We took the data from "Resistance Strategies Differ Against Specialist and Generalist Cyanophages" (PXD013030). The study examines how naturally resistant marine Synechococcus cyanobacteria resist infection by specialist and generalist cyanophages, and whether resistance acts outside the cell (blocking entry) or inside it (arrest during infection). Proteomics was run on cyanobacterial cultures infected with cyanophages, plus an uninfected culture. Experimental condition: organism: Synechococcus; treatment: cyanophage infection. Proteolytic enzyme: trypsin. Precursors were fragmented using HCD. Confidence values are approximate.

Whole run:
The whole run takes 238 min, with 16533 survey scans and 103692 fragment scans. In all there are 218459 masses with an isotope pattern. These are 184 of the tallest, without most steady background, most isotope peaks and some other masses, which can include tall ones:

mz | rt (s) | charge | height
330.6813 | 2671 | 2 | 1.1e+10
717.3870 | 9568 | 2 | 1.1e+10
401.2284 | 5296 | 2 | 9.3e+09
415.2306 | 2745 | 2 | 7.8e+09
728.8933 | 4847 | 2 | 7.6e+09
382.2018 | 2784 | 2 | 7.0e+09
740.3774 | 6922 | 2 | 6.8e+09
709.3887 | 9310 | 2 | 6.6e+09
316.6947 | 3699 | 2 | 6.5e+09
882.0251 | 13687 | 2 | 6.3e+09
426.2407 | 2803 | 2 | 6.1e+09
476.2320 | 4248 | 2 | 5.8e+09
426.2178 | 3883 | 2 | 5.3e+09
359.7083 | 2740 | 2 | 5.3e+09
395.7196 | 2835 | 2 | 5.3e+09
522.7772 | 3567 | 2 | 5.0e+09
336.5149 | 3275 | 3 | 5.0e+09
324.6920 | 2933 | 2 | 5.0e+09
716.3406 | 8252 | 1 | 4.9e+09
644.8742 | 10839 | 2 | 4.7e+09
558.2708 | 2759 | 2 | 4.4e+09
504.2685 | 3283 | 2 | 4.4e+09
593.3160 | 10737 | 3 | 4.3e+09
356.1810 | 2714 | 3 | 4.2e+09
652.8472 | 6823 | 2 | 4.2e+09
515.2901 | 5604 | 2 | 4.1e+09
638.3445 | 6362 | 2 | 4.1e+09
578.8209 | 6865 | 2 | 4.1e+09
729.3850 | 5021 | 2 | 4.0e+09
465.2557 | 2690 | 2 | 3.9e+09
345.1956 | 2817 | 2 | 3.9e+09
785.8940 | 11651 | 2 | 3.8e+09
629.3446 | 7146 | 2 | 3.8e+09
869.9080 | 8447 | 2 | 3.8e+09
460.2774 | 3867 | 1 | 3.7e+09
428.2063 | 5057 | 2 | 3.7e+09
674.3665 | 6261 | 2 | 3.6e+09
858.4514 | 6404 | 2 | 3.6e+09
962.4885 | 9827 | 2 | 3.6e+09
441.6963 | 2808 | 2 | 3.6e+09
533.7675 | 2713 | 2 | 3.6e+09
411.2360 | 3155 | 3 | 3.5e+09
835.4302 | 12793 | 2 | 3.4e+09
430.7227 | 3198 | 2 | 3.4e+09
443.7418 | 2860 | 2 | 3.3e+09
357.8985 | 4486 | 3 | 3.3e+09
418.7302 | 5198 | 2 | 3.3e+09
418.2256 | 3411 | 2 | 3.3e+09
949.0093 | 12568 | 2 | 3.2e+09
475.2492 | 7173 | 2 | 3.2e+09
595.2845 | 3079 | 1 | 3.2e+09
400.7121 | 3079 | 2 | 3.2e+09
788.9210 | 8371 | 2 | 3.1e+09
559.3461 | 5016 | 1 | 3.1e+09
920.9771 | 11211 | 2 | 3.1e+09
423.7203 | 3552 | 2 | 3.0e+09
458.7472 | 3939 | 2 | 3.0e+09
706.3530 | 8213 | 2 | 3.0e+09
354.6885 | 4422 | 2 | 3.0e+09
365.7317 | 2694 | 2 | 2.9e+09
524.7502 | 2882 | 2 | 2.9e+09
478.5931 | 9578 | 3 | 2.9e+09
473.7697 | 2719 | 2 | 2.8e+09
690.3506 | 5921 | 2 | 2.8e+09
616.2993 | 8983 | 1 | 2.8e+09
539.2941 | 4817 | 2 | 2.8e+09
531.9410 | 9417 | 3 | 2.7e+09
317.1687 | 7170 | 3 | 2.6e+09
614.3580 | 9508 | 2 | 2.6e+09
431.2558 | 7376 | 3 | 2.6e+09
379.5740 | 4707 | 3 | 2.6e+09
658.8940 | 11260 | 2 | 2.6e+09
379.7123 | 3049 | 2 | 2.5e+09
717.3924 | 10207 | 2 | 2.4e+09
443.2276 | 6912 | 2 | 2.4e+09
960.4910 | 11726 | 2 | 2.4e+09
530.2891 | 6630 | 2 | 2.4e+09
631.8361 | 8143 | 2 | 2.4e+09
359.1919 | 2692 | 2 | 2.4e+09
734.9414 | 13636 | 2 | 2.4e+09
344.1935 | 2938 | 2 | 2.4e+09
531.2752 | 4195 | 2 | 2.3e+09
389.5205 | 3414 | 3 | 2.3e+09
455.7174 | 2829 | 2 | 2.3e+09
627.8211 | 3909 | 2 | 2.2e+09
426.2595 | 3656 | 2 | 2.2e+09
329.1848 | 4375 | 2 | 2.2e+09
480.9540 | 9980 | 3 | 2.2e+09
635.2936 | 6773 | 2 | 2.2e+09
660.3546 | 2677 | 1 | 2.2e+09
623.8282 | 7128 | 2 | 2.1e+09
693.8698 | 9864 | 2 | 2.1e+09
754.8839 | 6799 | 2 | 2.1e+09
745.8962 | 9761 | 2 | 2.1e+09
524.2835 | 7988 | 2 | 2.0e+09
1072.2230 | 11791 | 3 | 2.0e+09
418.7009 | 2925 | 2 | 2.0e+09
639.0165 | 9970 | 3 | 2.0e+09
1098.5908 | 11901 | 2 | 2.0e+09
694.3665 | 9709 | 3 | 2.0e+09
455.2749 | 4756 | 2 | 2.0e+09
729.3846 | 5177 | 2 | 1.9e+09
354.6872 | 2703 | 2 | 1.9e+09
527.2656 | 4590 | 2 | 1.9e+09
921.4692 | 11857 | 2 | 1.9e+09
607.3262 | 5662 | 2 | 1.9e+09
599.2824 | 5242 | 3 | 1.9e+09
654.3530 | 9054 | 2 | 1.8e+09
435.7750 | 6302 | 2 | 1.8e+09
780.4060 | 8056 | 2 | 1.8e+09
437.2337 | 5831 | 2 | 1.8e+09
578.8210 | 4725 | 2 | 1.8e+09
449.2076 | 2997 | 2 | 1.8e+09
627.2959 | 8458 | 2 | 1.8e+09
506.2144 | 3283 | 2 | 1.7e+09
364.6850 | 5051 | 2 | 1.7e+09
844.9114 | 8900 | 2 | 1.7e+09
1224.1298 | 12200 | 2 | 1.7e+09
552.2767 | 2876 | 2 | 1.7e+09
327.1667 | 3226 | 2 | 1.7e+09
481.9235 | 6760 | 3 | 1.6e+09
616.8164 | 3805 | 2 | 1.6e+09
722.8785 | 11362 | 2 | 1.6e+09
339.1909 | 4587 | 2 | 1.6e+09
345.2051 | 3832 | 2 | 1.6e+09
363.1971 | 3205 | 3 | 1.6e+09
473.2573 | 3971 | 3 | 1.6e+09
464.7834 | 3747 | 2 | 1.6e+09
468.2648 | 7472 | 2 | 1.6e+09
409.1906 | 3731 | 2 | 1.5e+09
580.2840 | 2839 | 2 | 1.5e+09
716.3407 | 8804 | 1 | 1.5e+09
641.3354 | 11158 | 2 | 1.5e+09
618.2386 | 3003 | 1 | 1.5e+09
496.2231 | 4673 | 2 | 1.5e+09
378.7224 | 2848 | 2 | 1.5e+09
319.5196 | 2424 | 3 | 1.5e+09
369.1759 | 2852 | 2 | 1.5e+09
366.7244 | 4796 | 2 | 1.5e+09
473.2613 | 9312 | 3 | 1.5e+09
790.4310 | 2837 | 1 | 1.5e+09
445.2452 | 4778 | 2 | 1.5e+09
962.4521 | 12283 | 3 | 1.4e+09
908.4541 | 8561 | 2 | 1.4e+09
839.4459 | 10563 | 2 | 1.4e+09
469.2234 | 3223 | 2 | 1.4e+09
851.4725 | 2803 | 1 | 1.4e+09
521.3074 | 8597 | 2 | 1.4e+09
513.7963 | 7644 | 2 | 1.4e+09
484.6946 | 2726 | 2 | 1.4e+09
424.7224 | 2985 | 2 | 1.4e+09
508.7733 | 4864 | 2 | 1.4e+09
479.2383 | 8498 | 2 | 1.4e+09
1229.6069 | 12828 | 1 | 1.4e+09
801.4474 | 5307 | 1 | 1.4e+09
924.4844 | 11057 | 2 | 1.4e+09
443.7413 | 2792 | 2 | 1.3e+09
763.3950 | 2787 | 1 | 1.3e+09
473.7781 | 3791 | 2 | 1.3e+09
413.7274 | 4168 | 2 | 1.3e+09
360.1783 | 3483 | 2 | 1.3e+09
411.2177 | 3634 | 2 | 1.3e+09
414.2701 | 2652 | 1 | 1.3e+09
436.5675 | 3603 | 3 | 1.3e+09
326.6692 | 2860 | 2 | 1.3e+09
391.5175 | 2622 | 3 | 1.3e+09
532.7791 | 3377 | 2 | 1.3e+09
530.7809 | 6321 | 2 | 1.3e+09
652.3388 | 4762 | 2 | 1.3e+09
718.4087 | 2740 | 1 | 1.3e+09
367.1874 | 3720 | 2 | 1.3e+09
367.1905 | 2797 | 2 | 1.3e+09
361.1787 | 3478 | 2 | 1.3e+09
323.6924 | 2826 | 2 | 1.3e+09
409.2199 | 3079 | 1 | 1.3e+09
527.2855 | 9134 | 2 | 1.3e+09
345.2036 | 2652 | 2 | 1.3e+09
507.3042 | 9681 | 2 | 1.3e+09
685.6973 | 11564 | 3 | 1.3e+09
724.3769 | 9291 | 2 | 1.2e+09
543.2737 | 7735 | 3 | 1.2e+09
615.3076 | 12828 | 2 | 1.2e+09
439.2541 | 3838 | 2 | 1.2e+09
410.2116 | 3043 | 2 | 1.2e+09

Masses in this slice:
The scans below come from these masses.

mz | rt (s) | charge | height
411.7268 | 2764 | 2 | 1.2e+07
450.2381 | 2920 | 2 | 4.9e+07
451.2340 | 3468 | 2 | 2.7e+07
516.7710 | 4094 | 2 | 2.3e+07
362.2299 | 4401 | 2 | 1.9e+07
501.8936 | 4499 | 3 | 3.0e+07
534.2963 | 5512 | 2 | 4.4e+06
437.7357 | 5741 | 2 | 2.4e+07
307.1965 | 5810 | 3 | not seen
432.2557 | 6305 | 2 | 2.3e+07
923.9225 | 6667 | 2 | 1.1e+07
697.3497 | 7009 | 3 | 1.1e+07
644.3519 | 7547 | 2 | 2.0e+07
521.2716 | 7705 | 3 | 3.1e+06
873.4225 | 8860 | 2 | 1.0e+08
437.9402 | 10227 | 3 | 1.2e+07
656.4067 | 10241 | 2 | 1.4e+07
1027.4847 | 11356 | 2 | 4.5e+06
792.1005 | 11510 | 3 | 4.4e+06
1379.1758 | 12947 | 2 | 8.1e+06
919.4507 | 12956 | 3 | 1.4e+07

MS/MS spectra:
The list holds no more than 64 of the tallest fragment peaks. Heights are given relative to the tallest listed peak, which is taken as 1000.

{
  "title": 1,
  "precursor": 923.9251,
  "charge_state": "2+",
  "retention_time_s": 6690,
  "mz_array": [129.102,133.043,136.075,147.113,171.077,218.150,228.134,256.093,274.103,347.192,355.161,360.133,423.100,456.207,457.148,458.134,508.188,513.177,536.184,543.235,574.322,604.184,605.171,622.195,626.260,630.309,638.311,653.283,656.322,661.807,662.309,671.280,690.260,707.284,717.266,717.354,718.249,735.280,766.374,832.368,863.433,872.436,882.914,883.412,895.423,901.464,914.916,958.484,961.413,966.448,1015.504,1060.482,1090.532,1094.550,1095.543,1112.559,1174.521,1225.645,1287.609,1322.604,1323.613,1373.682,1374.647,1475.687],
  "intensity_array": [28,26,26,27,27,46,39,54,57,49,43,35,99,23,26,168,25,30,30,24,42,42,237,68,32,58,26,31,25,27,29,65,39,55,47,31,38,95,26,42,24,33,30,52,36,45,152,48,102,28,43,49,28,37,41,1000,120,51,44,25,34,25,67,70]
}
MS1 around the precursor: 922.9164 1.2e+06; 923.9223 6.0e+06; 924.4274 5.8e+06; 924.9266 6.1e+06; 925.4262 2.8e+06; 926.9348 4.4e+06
Peaks accounted for:
- 147.11: y1
- 218.15: y2
- 347.19: y3
- 574.32: y5
- 901.46: y8
- 958.48: y9
- 1015.50: y10
- 1112.56: y11
- 1225.65: y12
- 360.13: b3
- 622.20: b5
- 735.28: b6
- 129.10: y1-H2O
- 1094.55: y11-H2O
- 1095.54: y11-NH3
- 457.15: b4-H2O
- 458.13: b4-NH3
- 604.18: b5-H2O
- 605.17: b5-NH3
- 671.28: b6-CH4SO
- 717.27: b6-H2O
- 718.25: b6-NH3
- 707.28: a6
- 914.92: parent-H2O++
- 228.13: int. NL
- 423.10: int. C[Carbamidomethyl]DM[Oxidation]
- 536.18: int. C[Carbamidomethyl]DM[Oxidation]I
- 133.04: immonium C(cam)
Likeliest peptide: QAC[Carbamidomethyl]DM[Oxidation]IPGGPTENLEAK, probability 99%

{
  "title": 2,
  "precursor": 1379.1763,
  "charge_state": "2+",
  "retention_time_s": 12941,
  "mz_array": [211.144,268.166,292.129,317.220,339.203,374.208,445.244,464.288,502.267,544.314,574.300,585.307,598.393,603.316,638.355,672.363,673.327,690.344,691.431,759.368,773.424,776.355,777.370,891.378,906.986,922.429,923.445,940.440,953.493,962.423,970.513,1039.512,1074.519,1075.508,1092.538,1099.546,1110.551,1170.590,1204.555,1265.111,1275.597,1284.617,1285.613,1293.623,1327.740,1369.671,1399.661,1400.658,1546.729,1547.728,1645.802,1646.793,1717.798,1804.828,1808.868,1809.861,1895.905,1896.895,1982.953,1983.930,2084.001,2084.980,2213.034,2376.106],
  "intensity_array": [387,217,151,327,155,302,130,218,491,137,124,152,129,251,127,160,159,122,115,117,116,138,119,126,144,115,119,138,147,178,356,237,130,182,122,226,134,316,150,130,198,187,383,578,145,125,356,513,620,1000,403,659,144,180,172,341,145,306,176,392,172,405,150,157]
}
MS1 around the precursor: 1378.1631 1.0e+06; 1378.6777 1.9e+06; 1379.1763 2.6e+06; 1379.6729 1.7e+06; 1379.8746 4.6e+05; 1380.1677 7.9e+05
Peaks accounted for:
- 574.30: y6
- 776.36: y8
- 891.38: y9
- 962.42: y10
- 1075.51: y11
- 1204.56: y12
- 1275.60: y13
- 759.37: y15++
- 1717.80: y17
- 1804.83: y18
- 1265.11: y25++
- 638.36: b6
- 953.49: b9
- 1369.67: b13
Likeliest peptide: LDPLQASDLSAEELAELADSN[Deamidated]DAAAAR, probability 65%; another sequence or form, probability 35%

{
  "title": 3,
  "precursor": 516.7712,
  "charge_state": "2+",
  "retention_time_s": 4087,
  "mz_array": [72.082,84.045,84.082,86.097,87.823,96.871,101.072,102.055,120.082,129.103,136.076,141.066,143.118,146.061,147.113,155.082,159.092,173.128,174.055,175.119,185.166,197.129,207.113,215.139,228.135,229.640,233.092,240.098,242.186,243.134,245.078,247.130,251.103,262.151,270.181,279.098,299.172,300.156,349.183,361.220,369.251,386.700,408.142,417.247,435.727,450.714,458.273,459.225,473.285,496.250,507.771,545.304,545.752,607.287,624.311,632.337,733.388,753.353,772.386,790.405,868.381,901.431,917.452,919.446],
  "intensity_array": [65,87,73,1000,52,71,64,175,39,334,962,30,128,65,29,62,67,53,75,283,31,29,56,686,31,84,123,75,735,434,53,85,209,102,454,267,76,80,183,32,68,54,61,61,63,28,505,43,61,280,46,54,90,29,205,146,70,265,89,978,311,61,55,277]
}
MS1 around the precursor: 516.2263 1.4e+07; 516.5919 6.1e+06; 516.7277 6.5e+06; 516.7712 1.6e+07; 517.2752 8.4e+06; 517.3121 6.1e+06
Peaks accounted for:
- 175.12: y1
- 417.25: y3
- 545.30: y4
- 632.34: y5
- 733.39: y6
- 790.41: y7
- 919.45: y8
- 243.13: b2
- 300.16: b3
- 386.70: y7-H2O++
- 901.43: y8-H2O
- 215.14: a2
- 507.77: parent-H2O++
- 84.05: immonium E-H2O
- 86.10: immonium L/I
- 101.07: immonium Q
- 102.06: immonium E
Likeliest peptide: LEGTSQLER, probability 99%

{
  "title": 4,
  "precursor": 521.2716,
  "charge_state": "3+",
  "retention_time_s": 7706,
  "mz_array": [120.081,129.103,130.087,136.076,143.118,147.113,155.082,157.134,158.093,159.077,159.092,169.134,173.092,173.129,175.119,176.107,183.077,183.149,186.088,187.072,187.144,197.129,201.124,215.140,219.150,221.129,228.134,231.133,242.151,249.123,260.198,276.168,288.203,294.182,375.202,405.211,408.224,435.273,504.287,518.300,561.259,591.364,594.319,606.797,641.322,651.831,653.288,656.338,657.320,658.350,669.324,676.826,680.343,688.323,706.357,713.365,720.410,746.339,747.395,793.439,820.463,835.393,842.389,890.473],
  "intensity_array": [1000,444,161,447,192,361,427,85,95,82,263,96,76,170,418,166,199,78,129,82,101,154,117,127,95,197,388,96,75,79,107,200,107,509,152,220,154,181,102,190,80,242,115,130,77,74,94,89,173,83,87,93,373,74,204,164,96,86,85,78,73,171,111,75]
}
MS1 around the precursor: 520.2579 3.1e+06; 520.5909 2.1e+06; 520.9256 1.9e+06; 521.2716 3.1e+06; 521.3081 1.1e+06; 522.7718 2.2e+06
Peaks accounted for:
- 175.12: y1
- 288.20: y2
- 435.27: y3
- 591.36: y5
- 720.41: y6
- 656.34: b5
- 713.37: b6
- 842.39: b7
- 158.09: y1-NH3
- 143.12: a1
- 120.08: immonium F
Likeliest peptide: [Carbamidomethyl]-LRDVDGEEGVFLR, probability 35%; LRDVD[Carbamidomethyl]GEEGVFLR, probability 15%; LRD[Carbamidomethyl]VDGEEGVFLR, probability 10%; another sequence or form, probability 40%
The doubt is over which residue is modified.

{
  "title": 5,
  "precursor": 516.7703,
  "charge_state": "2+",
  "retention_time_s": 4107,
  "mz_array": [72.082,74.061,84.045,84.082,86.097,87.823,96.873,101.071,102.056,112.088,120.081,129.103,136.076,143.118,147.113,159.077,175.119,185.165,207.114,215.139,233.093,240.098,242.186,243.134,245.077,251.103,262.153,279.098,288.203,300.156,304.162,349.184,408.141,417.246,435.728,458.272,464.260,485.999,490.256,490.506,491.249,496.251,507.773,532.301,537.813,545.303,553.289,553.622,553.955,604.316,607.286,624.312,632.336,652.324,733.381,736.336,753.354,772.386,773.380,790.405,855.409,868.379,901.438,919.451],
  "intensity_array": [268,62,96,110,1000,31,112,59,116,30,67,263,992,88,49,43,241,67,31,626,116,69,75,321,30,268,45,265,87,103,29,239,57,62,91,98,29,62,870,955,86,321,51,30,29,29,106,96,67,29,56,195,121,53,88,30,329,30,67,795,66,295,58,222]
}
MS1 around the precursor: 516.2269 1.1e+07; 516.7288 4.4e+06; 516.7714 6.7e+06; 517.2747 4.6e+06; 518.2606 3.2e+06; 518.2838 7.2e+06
The same precursor as scan 3 and at about the same time. Shared peaks include that scan's b3, y1, y3, y4, y5, y6, y7 and y8.
Peaks accounted for:
- 175.12: y1
- 304.16: y2
- 417.25: y3
- 545.30: y4
- 632.34: y5
- 733.38: y6
- 790.41: y7
- 919.45: y8
- 243.13: b2
- 300.16: b3
- 773.38: y7-NH3
- 901.44: y8-H2O
- 215.14: a2
- 74.06: immonium T
- 84.05: immonium E-H2O
- 86.10: immonium L/I
- 101.07: immonium Q
- 102.06: immonium E
- 112.09: immonium R-NH3
Likeliest peptide: LEGTSQLER, probability 99%

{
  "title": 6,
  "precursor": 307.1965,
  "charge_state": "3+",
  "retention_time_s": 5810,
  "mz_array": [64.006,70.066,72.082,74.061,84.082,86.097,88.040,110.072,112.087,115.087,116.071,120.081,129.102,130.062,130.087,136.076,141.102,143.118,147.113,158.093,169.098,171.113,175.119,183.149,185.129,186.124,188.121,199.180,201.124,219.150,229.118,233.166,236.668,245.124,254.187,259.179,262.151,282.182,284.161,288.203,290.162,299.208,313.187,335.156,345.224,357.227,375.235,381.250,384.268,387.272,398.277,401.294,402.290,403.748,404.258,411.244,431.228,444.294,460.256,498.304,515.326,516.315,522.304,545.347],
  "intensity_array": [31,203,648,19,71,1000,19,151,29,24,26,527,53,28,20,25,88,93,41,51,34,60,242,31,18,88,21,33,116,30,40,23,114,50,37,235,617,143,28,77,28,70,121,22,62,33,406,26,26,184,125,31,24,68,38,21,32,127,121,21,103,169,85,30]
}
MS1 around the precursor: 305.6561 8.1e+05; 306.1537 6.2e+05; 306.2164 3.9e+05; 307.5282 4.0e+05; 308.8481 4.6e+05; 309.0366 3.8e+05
Peaks accounted for:
- 175.12: y1
- 262.15: y2
- 375.24: y3
- 188.12: y3++
- 522.30: y4
- 403.75: y6++
- 299.21: b2
- 398.28: b3
- 545.35: b4
- 158.09: y1-NH3
- 245.12: y2-NH3
- 357.23: y3-H2O
- 282.18: b2-NH3
- 141.10: b2-H2O++
- 381.25: b3-NH3
- 201.12: int. LS
- 72.08: immonium V
- 86.10: immonium L/I
- 112.09: immonium R-NH3
- 120.08: immonium F
Likeliest peptide: LK[Carbamidomethyl]VFLSR, probability 45%; [Carbamidomethyl]-LKVFLSR, probability 30%; another sequence or form, probability 25%
The doubt is over which residue is modified.

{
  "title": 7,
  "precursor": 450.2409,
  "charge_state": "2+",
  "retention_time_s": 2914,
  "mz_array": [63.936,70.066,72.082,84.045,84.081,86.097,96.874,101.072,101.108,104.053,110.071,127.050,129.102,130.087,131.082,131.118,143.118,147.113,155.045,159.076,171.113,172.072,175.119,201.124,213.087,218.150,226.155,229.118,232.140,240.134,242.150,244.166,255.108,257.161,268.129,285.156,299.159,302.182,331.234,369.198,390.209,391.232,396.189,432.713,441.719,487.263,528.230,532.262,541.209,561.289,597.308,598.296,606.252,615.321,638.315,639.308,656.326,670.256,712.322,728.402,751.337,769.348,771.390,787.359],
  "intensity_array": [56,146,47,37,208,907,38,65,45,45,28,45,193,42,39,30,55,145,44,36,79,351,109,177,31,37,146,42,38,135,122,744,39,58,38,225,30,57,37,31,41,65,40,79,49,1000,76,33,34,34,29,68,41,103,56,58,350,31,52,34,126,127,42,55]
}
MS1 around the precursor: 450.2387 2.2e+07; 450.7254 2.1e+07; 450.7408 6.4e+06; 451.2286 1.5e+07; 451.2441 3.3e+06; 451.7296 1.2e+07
Peaks accounted for:
- 175.12: y1
- 232.14: y2
- 390.21: y4
- 487.26: y5
- 615.32: y6
- 728.40: y7
- 172.07: b2
- 285.16: b3
- 597.31: y6-H2O
- 598.30: y6-NH3
- 299.16: y6-H2O++
- 155.05: b2-NH3
- 268.13: b3-NH3
- 396.19: b4-NH3
- 257.16: a3
- 131.08: int. GT-CO
- 159.08: int. GT
- 242.15: int. LQ
- 70.07: immonium P
- 84.05: immonium Q-NH3
- 86.10: immonium L/I
- 101.07: immonium Q
Likeliest peptide: GNLQPGTGR, probability 99%

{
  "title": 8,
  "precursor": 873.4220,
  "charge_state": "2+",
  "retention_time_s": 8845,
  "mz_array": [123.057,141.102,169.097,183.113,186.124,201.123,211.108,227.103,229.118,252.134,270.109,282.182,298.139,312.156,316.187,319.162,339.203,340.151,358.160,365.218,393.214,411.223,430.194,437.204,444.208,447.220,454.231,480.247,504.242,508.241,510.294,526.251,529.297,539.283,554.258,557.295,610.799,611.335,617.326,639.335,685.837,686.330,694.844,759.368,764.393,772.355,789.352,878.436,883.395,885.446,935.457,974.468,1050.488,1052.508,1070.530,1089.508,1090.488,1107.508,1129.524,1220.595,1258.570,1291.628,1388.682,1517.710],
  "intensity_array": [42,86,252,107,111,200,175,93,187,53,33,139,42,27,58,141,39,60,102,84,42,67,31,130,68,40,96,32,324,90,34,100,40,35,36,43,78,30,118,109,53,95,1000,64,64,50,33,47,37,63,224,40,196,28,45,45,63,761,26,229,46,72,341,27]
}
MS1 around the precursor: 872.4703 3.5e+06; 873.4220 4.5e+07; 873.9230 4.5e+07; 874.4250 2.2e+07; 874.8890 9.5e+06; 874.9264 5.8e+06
Peaks accounted for: no assignments
Likeliest peptide: not identified

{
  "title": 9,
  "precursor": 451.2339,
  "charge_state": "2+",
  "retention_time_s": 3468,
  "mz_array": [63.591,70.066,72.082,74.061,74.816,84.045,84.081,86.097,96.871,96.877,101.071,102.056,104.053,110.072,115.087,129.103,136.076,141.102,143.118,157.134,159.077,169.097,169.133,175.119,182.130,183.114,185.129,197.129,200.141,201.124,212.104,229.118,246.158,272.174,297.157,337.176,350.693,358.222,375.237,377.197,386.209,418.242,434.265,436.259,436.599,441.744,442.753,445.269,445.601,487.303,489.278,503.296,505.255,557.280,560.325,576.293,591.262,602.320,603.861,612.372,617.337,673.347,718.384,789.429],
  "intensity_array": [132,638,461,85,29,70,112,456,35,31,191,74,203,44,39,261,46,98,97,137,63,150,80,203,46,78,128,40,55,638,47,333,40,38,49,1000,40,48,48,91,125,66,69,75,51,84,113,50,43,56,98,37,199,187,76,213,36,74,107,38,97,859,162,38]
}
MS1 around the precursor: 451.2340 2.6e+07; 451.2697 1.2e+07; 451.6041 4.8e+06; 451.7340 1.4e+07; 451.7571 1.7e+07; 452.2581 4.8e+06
Peaks accounted for:
- 175.12: y1
- 246.16: y2
- 377.20: y3
- 505.26: y4
- 576.29: y5
- 673.35: y6
- 337.18: y6++
- 229.12: b2
- 201.12: a2
- 141.10: int. PA-CO
- 169.10: int. PA
- 297.16: int. PAQ
- 70.07: immonium P
- 72.08: immonium V
- 84.05: immonium E-H2O
- 101.07: immonium Q
- 102.06: immonium E
- 104.05: immonium M
Likeliest peptide: VEPAQMAR, probability 99%

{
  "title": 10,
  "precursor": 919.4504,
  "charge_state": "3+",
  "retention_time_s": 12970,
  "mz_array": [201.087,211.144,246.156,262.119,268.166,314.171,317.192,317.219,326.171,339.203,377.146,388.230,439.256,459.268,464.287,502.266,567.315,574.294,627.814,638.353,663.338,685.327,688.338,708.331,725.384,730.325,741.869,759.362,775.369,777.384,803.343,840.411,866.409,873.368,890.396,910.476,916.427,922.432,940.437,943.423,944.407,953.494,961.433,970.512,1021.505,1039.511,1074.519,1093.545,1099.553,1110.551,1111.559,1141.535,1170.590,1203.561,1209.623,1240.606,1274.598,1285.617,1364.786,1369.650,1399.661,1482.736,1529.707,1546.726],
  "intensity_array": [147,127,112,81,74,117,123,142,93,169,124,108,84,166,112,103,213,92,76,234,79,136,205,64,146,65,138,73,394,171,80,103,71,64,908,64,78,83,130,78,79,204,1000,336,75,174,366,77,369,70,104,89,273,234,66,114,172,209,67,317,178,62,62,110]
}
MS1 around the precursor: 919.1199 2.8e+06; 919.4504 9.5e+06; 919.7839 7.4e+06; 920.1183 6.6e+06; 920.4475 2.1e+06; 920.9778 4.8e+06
Peaks accounted for:
- 246.16: y2
- 317.19: y3
- 388.23: y4
- 459.27: y5
- 574.29: y6
- 688.34: y7
- 775.37: y8
- 890.40: y9
- 961.43: y10
- 1074.52: y11
- 1203.56: y12
- 1274.60: y13
- 326.17: b3
- 439.26: b4
- 567.32: b5
- 638.35: b6
- 725.38: b7
- 840.41: b8
- 953.49: b9
- 1111.56: b11
- 1240.61: b12
- 1369.65: b13
- 1482.74: b14
- 873.37: y9-NH3
- 943.42: y10-H2O
- 944.41: y10-NH3
- 1093.55: b11-H2O
- 201.09: int. AE
- 211.14: int. PL
- 314.17: int. ELA
- 339.20: int. PLQ
Likeliest peptide: LDPLQASDLSAEELAELADSNDAAAAR, probability 99%

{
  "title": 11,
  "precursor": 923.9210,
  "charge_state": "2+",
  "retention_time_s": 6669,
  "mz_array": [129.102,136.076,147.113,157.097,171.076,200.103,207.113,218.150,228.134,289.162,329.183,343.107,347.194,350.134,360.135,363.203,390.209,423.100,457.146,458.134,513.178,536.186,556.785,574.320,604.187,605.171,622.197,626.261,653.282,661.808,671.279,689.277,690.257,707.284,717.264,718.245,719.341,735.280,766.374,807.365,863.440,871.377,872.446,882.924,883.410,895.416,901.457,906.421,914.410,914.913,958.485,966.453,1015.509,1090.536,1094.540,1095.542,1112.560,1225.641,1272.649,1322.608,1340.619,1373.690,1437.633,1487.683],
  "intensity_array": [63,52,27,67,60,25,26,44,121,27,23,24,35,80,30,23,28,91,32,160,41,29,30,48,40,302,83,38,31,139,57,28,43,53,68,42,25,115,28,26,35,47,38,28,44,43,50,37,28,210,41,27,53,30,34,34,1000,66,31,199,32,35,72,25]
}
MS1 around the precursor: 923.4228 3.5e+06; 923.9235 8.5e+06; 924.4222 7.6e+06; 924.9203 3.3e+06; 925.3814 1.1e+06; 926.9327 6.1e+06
Same precursor as scan 1 and at about the same time. Recurring here: scan 1's y2, y3, y5, y8, y9, y10, y11 and y12.
Peaks accounted for:
- 147.11: y1
- 218.15: y2
- 347.19: y3
- 574.32: y5
- 901.46: y8
- 958.49: y9
- 1015.51: y10
- 1112.56: y11
- 556.79: y11++
- 1225.64: y12
- 200.10: b2
- 360.14: b3
- 622.20: b5
- 735.28: b6
- 129.10: y1-H2O
- 329.18: y3-H2O
- 1094.54: y11-H2O
- 1095.54: y11-NH3
- 343.11: b3-NH3
- 457.15: b4-H2O
- 458.13: b4-NH3
- 604.19: b5-H2O
- 605.17: b5-NH3
- 671.28: b6-CH4SO
- 717.26: b6-H2O
- 707.28: a6
- 914.91: parent-H2O++
- 228.13: int. NL
- 423.10: int. C[Carbamidomethyl]DM[Oxidation]
- 536.19: int. C[Carbamidomethyl]DM[Oxidation]I
Likeliest peptide: QAC[Carbamidomethyl]DM[Oxidation]IPGGPTENLEAK, probability 99%

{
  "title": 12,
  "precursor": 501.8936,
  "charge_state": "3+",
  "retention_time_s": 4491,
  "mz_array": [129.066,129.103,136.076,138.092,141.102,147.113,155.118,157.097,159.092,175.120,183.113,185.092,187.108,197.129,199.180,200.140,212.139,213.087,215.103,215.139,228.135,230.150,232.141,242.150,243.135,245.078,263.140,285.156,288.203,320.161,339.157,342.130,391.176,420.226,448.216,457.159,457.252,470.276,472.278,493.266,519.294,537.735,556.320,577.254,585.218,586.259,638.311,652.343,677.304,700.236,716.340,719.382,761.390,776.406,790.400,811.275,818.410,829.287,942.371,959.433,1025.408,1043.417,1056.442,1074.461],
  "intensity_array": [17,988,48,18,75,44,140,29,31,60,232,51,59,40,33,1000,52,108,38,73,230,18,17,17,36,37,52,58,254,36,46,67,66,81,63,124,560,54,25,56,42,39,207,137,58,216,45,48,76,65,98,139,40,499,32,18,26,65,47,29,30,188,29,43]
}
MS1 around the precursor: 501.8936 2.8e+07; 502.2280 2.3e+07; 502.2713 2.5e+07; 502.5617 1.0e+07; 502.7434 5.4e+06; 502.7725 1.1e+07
Peaks accounted for: no assignments
Likeliest peptide: not identified
Part of the spectrum fits: AGVGYVPQGR (2+, m/z 502.27): b2 129.07, y1 175.12, b3 228.14, y2 232.14, b4 285.16, b5 448.22, y4 457.25, y5 556.32, y6 719.38, y7 776.41

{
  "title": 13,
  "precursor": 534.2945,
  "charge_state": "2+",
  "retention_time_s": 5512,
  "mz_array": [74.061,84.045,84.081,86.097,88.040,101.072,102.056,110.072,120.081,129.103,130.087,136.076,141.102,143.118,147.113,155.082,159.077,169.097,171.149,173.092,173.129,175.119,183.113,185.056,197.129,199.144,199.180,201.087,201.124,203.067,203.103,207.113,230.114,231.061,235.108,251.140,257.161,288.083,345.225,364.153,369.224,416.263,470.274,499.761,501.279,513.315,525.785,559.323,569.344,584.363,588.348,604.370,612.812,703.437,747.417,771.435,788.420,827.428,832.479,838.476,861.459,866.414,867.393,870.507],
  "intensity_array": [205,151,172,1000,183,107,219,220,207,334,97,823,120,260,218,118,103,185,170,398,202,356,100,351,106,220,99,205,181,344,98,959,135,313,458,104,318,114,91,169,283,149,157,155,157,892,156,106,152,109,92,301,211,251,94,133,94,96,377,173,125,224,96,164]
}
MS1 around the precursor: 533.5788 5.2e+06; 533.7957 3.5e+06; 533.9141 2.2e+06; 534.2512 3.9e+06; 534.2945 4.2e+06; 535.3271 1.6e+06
Peaks accounted for:
- 175.12: y1
- 369.22: y3
- 838.48: y7
- 230.11: b2
- 74.06: a1
- 525.79: parent-NH3++
- 84.05: immonium E-H2O
- 86.10: immonium L/I
- 101.07: immonium Q
- 102.06: immonium E
Likeliest peptide: TQENLLPPR, probability 65%; another sequence or form, probability 35%
Another precursor seems to contribute: DDGSPEHNYAPAIGR (3+, m/z 533.58): b2 231.06, b3 288.08, y3 345.23, y4 416.26, y5 513.32, y7 747.42, y8 861.46

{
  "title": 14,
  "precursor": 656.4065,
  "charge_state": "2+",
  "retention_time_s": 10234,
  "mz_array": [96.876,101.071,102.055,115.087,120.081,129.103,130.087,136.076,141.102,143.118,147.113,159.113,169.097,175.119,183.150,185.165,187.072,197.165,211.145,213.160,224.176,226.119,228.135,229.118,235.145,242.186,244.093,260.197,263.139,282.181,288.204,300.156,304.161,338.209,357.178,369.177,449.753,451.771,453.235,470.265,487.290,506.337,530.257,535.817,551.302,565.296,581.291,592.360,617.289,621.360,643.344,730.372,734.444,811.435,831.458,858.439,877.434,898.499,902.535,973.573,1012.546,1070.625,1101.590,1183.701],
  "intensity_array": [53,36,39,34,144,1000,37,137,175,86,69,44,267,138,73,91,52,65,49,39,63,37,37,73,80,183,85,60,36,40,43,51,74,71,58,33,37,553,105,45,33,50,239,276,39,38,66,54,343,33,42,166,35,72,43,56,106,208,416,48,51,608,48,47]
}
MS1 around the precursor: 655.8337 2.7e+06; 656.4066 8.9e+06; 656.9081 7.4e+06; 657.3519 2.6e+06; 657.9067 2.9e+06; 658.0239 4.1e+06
Peaks accounted for:
- 147.11: y1
- 260.20: y2
- 506.34: y4
- 621.36: y5
- 734.44: y6
- 902.54: y8
- 451.77: y8++
- 973.57: y9
- 487.29: y9++
- 1070.63: y10
- 535.82: y10++
- 1183.70: y11
- 592.36: y11++
- 242.19: b2
- 129.10: y1-H2O
- 130.09: y1-NH3
- 224.18: b2-H2O
- 282.18: int. LPA
- 300.16: int. ALD
- 565.30: int. PAPALD
- 643.34: int. PALDFV
- 120.08: immonium F
Likeliest peptide: KLPAPALDFVLK, probability 99%

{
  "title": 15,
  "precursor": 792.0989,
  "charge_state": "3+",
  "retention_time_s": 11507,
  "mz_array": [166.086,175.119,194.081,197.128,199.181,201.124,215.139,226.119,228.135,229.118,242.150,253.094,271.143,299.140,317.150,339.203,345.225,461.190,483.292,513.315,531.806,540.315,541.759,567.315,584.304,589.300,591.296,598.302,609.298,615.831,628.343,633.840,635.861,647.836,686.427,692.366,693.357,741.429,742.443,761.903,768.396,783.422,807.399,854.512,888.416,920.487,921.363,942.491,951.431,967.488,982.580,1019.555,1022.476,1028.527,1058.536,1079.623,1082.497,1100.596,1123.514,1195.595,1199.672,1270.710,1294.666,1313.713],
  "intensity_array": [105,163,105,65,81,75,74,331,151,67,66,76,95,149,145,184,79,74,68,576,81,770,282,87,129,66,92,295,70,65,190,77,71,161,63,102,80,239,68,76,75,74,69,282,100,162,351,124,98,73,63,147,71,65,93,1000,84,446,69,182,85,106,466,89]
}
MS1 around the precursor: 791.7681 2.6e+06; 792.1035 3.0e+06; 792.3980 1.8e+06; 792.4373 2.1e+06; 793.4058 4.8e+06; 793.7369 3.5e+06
Peaks accounted for:
- 175.12: y1
- 513.32: y5
- 628.34: y6
- 741.43: y7
- 854.51: y8
- 1079.62: y10
- 540.32: y10++
- 967.49: b9
- 541.76: b10++
- 1195.60: b11
- 598.30: b11++
- 1294.67: b12
- 647.84: b12++
- 531.81: y10-NH3++
- 589.30: b11-H2O++
- 197.13: int. VP
- 201.12: int. LD-CO
- 226.12: int. PQ
- 229.12: int. LD
- 242.15: int. QL
- 339.20: int. PQL
- 567.32: int. PQLID
Likeliest peptide: VHKETSGLDDLVPQLIDPIAGR isolated at M+1, probability 90%

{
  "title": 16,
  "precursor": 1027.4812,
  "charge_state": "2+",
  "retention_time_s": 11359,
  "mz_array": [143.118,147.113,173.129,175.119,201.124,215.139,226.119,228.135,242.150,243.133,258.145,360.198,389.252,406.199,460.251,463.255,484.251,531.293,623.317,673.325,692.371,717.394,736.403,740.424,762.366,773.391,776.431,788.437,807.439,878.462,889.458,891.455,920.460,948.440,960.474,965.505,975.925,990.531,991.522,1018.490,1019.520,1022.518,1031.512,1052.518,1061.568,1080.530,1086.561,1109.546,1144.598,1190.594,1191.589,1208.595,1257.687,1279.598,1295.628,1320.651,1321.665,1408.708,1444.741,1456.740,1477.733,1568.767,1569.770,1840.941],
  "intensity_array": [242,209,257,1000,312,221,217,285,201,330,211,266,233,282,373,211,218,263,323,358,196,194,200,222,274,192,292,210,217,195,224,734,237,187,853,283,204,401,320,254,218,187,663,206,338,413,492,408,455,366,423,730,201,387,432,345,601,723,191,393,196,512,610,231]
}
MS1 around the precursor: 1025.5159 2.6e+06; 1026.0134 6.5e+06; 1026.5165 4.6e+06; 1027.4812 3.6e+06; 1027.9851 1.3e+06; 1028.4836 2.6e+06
Peaks accounted for:
- 175.12: y1
- 460.25: y4
- 623.32: y5
- 736.40: y6
- 807.44: y7
- 878.46: y8
- 965.51: y9
- 1080.53: y10
- 1208.60: y11
- 1321.67: y12
- 1408.71: y13
- 1190.59: y11-H2O
- 1018.49: parent-H2O++
- 1191.59: y11-H2O isotope
Likeliest peptide: ADSEGWSIQDSAALYGLDR, probability 99%

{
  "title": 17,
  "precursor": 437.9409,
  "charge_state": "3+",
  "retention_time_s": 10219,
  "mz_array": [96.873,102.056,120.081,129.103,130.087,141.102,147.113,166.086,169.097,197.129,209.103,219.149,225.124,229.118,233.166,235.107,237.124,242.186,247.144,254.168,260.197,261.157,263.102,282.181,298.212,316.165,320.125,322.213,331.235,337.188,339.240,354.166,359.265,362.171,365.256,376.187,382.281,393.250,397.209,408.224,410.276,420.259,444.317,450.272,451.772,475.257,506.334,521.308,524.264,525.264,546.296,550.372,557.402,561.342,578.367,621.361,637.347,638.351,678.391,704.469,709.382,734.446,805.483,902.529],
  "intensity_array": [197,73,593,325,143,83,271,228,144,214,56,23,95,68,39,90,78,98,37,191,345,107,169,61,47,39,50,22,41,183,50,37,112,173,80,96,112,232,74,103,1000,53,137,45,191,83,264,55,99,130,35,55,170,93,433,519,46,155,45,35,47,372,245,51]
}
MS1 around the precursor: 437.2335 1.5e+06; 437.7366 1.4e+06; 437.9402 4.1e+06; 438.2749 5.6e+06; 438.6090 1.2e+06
Same neutral mass as scan 14, in a different charge state and at about the same time. The peaks in common include scan 14's b2, y1, y2, y4, y5, y6, y8 and y8++.
Peaks accounted for:
- 147.11: y1
- 260.20: y2
- 359.27: y3
- 506.33: y4
- 621.36: y5
- 734.45: y6
- 805.48: y7
- 902.53: y8
- 451.77: y8++
- 242.19: b2
- 339.24: b3
- 410.28: b4
- 254.17: b5++
- 578.37: b6
- 129.10: y1-H2O
- 130.09: y1-NH3
- 322.21: b3-NH3
- 393.25: b4-NH3
- 197.13: b4-NH3++
- 561.34: b6-NH3
- 382.28: a4
- 550.37: a6
- 141.10: int. PA-CO
- 169.10: int. PA
- 219.15: int. FV-CO
- 229.12: int. LD
- 235.11: int. DF-CO
- 247.14: int. FV
- 263.10: int. DF
- 282.18: int. LPA
- 337.19: int. PAPA
- 362.17: int. DFV
- 376.19: int. LDF
- 397.21: int. PALD
- 450.27: int. PAPAL
- 475.26: int. LDFV
- 120.08: immonium F
Likeliest peptide: KLPAPALDFVLK, probability 99%

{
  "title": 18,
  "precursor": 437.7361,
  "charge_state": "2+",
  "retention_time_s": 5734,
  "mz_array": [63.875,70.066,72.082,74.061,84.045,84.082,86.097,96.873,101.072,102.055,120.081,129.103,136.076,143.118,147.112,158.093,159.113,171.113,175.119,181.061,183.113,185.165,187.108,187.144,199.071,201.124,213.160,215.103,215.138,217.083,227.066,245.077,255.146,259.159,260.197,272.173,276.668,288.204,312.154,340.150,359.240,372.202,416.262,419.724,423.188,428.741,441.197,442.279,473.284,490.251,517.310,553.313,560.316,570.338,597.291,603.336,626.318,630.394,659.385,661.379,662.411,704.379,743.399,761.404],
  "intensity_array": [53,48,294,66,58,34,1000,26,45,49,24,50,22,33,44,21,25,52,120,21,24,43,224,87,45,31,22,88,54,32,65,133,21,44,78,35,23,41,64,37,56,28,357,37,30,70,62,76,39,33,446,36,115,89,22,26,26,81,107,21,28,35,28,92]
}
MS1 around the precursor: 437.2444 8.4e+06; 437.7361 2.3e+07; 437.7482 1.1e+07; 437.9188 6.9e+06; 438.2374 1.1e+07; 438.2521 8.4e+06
Peaks accounted for:
- 175.12: y1
- 288.20: y2
- 359.24: y3
- 416.26: y4
- 517.31: y5
- 259.16: y5++
- 630.39: y6
- 245.08: b2
- 158.09: y1-NH3
- 227.07: b2-H2O
- 340.15: b3-H2O
- 441.20: b4-H2O
- 102.06: a1
- 217.08: a2
- 187.14: int. IT-CO
- 215.14: int. IT
- 74.06: immonium T
- 84.05: immonium E-H2O
- 86.10: immonium L/I
Likeliest peptide: EDITGALR, probability 99%
Another precursor seems to contribute: LGTIDDIK (2+, m/z 437.75): y1 147.11, b2 171.11, y2 260.20, y4 490.25, y5 603.34, y6 704.38, y7 761.40

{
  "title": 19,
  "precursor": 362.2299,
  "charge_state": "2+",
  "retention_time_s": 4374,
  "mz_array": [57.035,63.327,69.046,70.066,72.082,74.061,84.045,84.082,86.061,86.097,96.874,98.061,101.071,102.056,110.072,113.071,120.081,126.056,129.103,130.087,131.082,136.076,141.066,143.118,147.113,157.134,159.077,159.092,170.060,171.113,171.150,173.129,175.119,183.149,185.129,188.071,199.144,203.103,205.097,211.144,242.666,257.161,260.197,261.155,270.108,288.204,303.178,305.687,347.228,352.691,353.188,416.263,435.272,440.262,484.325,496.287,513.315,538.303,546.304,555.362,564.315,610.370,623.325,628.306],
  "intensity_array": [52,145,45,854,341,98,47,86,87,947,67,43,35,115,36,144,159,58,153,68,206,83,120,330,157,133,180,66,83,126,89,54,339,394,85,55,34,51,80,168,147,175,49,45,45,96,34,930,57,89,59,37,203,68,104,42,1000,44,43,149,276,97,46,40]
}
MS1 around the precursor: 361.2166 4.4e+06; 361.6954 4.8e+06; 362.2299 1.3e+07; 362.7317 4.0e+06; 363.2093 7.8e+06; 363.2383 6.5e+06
Peaks accounted for: no assignments
Likeliest peptide: no confident match

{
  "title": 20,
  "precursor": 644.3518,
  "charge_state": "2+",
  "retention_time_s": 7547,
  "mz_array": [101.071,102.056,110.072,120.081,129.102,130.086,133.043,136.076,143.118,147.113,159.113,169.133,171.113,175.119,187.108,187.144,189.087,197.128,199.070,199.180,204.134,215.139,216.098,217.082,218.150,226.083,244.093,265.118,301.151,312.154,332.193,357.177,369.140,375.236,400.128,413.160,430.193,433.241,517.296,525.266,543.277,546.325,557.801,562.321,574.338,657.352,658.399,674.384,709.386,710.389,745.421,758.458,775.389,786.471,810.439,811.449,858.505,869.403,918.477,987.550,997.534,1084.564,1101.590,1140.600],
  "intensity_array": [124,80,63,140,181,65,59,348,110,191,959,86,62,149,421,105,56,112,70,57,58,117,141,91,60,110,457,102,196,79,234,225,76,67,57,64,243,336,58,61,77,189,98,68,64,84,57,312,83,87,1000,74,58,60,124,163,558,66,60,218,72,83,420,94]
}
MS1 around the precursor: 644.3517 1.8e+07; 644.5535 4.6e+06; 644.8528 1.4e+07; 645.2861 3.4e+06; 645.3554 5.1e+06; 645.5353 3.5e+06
Peaks accounted for:
- 147.11: y1
- 332.19: y3
- 433.24: y4
- 546.33: y5
- 674.38: y6
- 745.42: y7
- 858.51: y8
- 987.55: y9
- 1101.59: y10
- 187.11: b2
- 301.15: b3
- 430.19: b4
- 543.28: b5
- 129.10: y1-H2O
- 130.09: y1-NH3
- 657.35: y6-NH3
- 1084.56: y10-NH3
- 525.27: b5-H2O
- 159.11: a2
- 187.14: int. IT-CO
- 197.13: int. IT-H2O
- 215.14: int. IT
- 216.10: int. NE-CO
- 226.08: int. NE-H2O
- 244.09: int. NE
- 357.18: int. NEL
- 101.07: immonium Q
- 102.06: immonium E
Likeliest peptide: SVNELAQITGQK, probability 99%

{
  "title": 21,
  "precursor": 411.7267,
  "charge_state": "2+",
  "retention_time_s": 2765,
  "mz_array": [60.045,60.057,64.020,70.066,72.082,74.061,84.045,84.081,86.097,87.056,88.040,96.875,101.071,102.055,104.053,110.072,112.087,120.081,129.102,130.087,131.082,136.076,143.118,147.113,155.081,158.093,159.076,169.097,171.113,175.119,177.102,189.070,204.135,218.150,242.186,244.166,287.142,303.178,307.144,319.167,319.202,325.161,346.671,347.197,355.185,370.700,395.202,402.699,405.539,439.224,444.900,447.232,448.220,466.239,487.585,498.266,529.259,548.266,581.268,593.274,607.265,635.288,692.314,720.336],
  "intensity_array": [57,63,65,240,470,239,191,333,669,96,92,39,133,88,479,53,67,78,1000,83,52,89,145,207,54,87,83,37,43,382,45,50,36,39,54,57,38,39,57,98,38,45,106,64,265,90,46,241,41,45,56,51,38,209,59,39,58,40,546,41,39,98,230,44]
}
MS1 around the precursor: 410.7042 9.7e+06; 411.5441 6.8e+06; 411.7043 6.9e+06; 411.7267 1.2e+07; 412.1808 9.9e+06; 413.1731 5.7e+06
Peaks accounted for:
- 175.12: y1
- 395.20: y3
- 466.24: y4
- 581.27: y5
- 355.19: y6++
- 242.19: b2
- 158.09: y1-NH3
- 346.67: y6-NH3++
- 84.08: immonium K-NH3
- 86.10: immonium L/I
- 88.04: immonium D
- 112.09: immonium R-NH3
- 136.08: immonium Y
Likeliest peptide: LKDAGYR, probability 99%

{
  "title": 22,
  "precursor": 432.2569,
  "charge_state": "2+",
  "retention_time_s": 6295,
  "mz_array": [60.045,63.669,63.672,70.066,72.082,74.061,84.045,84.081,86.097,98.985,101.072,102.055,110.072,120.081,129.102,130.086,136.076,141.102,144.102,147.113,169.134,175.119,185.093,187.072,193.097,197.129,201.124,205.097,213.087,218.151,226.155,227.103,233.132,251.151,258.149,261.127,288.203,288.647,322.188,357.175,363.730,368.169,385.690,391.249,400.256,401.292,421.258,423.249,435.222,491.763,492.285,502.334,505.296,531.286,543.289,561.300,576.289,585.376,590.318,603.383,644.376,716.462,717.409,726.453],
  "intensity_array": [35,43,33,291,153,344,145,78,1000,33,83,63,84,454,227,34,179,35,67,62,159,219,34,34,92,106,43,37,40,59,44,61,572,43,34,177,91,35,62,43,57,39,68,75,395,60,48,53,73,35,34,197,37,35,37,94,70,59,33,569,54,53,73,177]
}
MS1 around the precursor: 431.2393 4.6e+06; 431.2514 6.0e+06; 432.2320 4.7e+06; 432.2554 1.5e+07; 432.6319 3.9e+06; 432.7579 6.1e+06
Peaks accounted for:
- 175.12: y1
- 288.20: y2
- 502.33: y4
- 603.38: y5
- 716.46: y6
- 261.13: b2
- 585.38: y5-H2O
- 197.13: b2-CH4SO
- 233.13: a2
- 400.26: parent-CH4SO++
- 423.25: parent-H2O++
- 74.06: immonium T
- 86.10: immonium L/I
Likeliest peptide: M[Oxidation]LTTLIR, probability 99%

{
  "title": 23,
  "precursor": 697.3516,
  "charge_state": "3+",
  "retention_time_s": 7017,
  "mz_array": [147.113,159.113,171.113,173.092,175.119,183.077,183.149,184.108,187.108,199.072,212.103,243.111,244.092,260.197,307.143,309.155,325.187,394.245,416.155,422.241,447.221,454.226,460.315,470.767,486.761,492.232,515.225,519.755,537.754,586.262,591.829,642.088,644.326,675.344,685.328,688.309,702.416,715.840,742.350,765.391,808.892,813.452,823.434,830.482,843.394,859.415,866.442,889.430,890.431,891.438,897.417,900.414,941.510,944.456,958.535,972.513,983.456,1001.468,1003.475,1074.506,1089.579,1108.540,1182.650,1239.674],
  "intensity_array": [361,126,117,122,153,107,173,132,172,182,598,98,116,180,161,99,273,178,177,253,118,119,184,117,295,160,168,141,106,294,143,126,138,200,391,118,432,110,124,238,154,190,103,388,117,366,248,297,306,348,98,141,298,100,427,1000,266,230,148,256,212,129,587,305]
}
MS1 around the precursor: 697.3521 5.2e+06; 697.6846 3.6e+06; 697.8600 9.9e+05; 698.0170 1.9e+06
Peaks accounted for:
- 147.11: y1
- 260.20: y2
- 460.32: y4
- 702.42: y6
- 830.48: y7
- 958.54: y8
- 1089.58: y9
- 416.16: b3
- 515.23: b4
- 586.26: b5
- 685.33: b6
- 742.35: b7
- 843.39: b8
- 900.41: b9
- 1001.47: b10
- 813.45: y7-NH3
- 941.51: y8-NH3
- 470.77: y8-H2O++
- 983.46: b10-H2O
- 492.23: b10-H2O++
Likeliest peptide: YDHVAVGTGTMQQNQSLIK, probability 99%

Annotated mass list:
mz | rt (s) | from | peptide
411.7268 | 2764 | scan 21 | LKDAGYR
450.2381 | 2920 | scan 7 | GNLQPGTGR
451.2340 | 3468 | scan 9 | VEPAQMAR
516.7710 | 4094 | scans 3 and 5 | LEGTSQLER
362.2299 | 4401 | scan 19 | not assigned
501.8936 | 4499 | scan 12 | not assigned
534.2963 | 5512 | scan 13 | TQENLLPPR (uncertain)
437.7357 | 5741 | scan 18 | EDITGALR
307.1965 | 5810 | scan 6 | LK[Carbamidomethyl]VFLSR (only a guess)
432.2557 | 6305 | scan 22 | M[Oxidation]LTTLIR
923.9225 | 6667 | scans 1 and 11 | QAC[Carbamidomethyl]DM[Oxidation]IPGGPTENLEAK
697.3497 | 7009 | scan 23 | YDHVAVGTGTMQQNQSLIK
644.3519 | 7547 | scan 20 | SVNELAQITGQK
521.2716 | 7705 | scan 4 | [Carbamidomethyl]-LRDVDGEEGVFLR (only a guess)
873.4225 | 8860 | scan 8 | not assigned
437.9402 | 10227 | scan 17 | KLPAPALDFVLK
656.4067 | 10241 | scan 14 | KLPAPALDFVLK
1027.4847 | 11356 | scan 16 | ADSEGWSIQDSAALYGLDR
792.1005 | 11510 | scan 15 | VHKETSGLDDLVPQLIDPIAGR isolated at M+1
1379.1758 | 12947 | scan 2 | LDPLQASDLSAEELAELADSN[Deamidated]DAAAAR (uncertain)
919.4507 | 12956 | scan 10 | LDPLQASDLSAEELAELADSNDAAAAR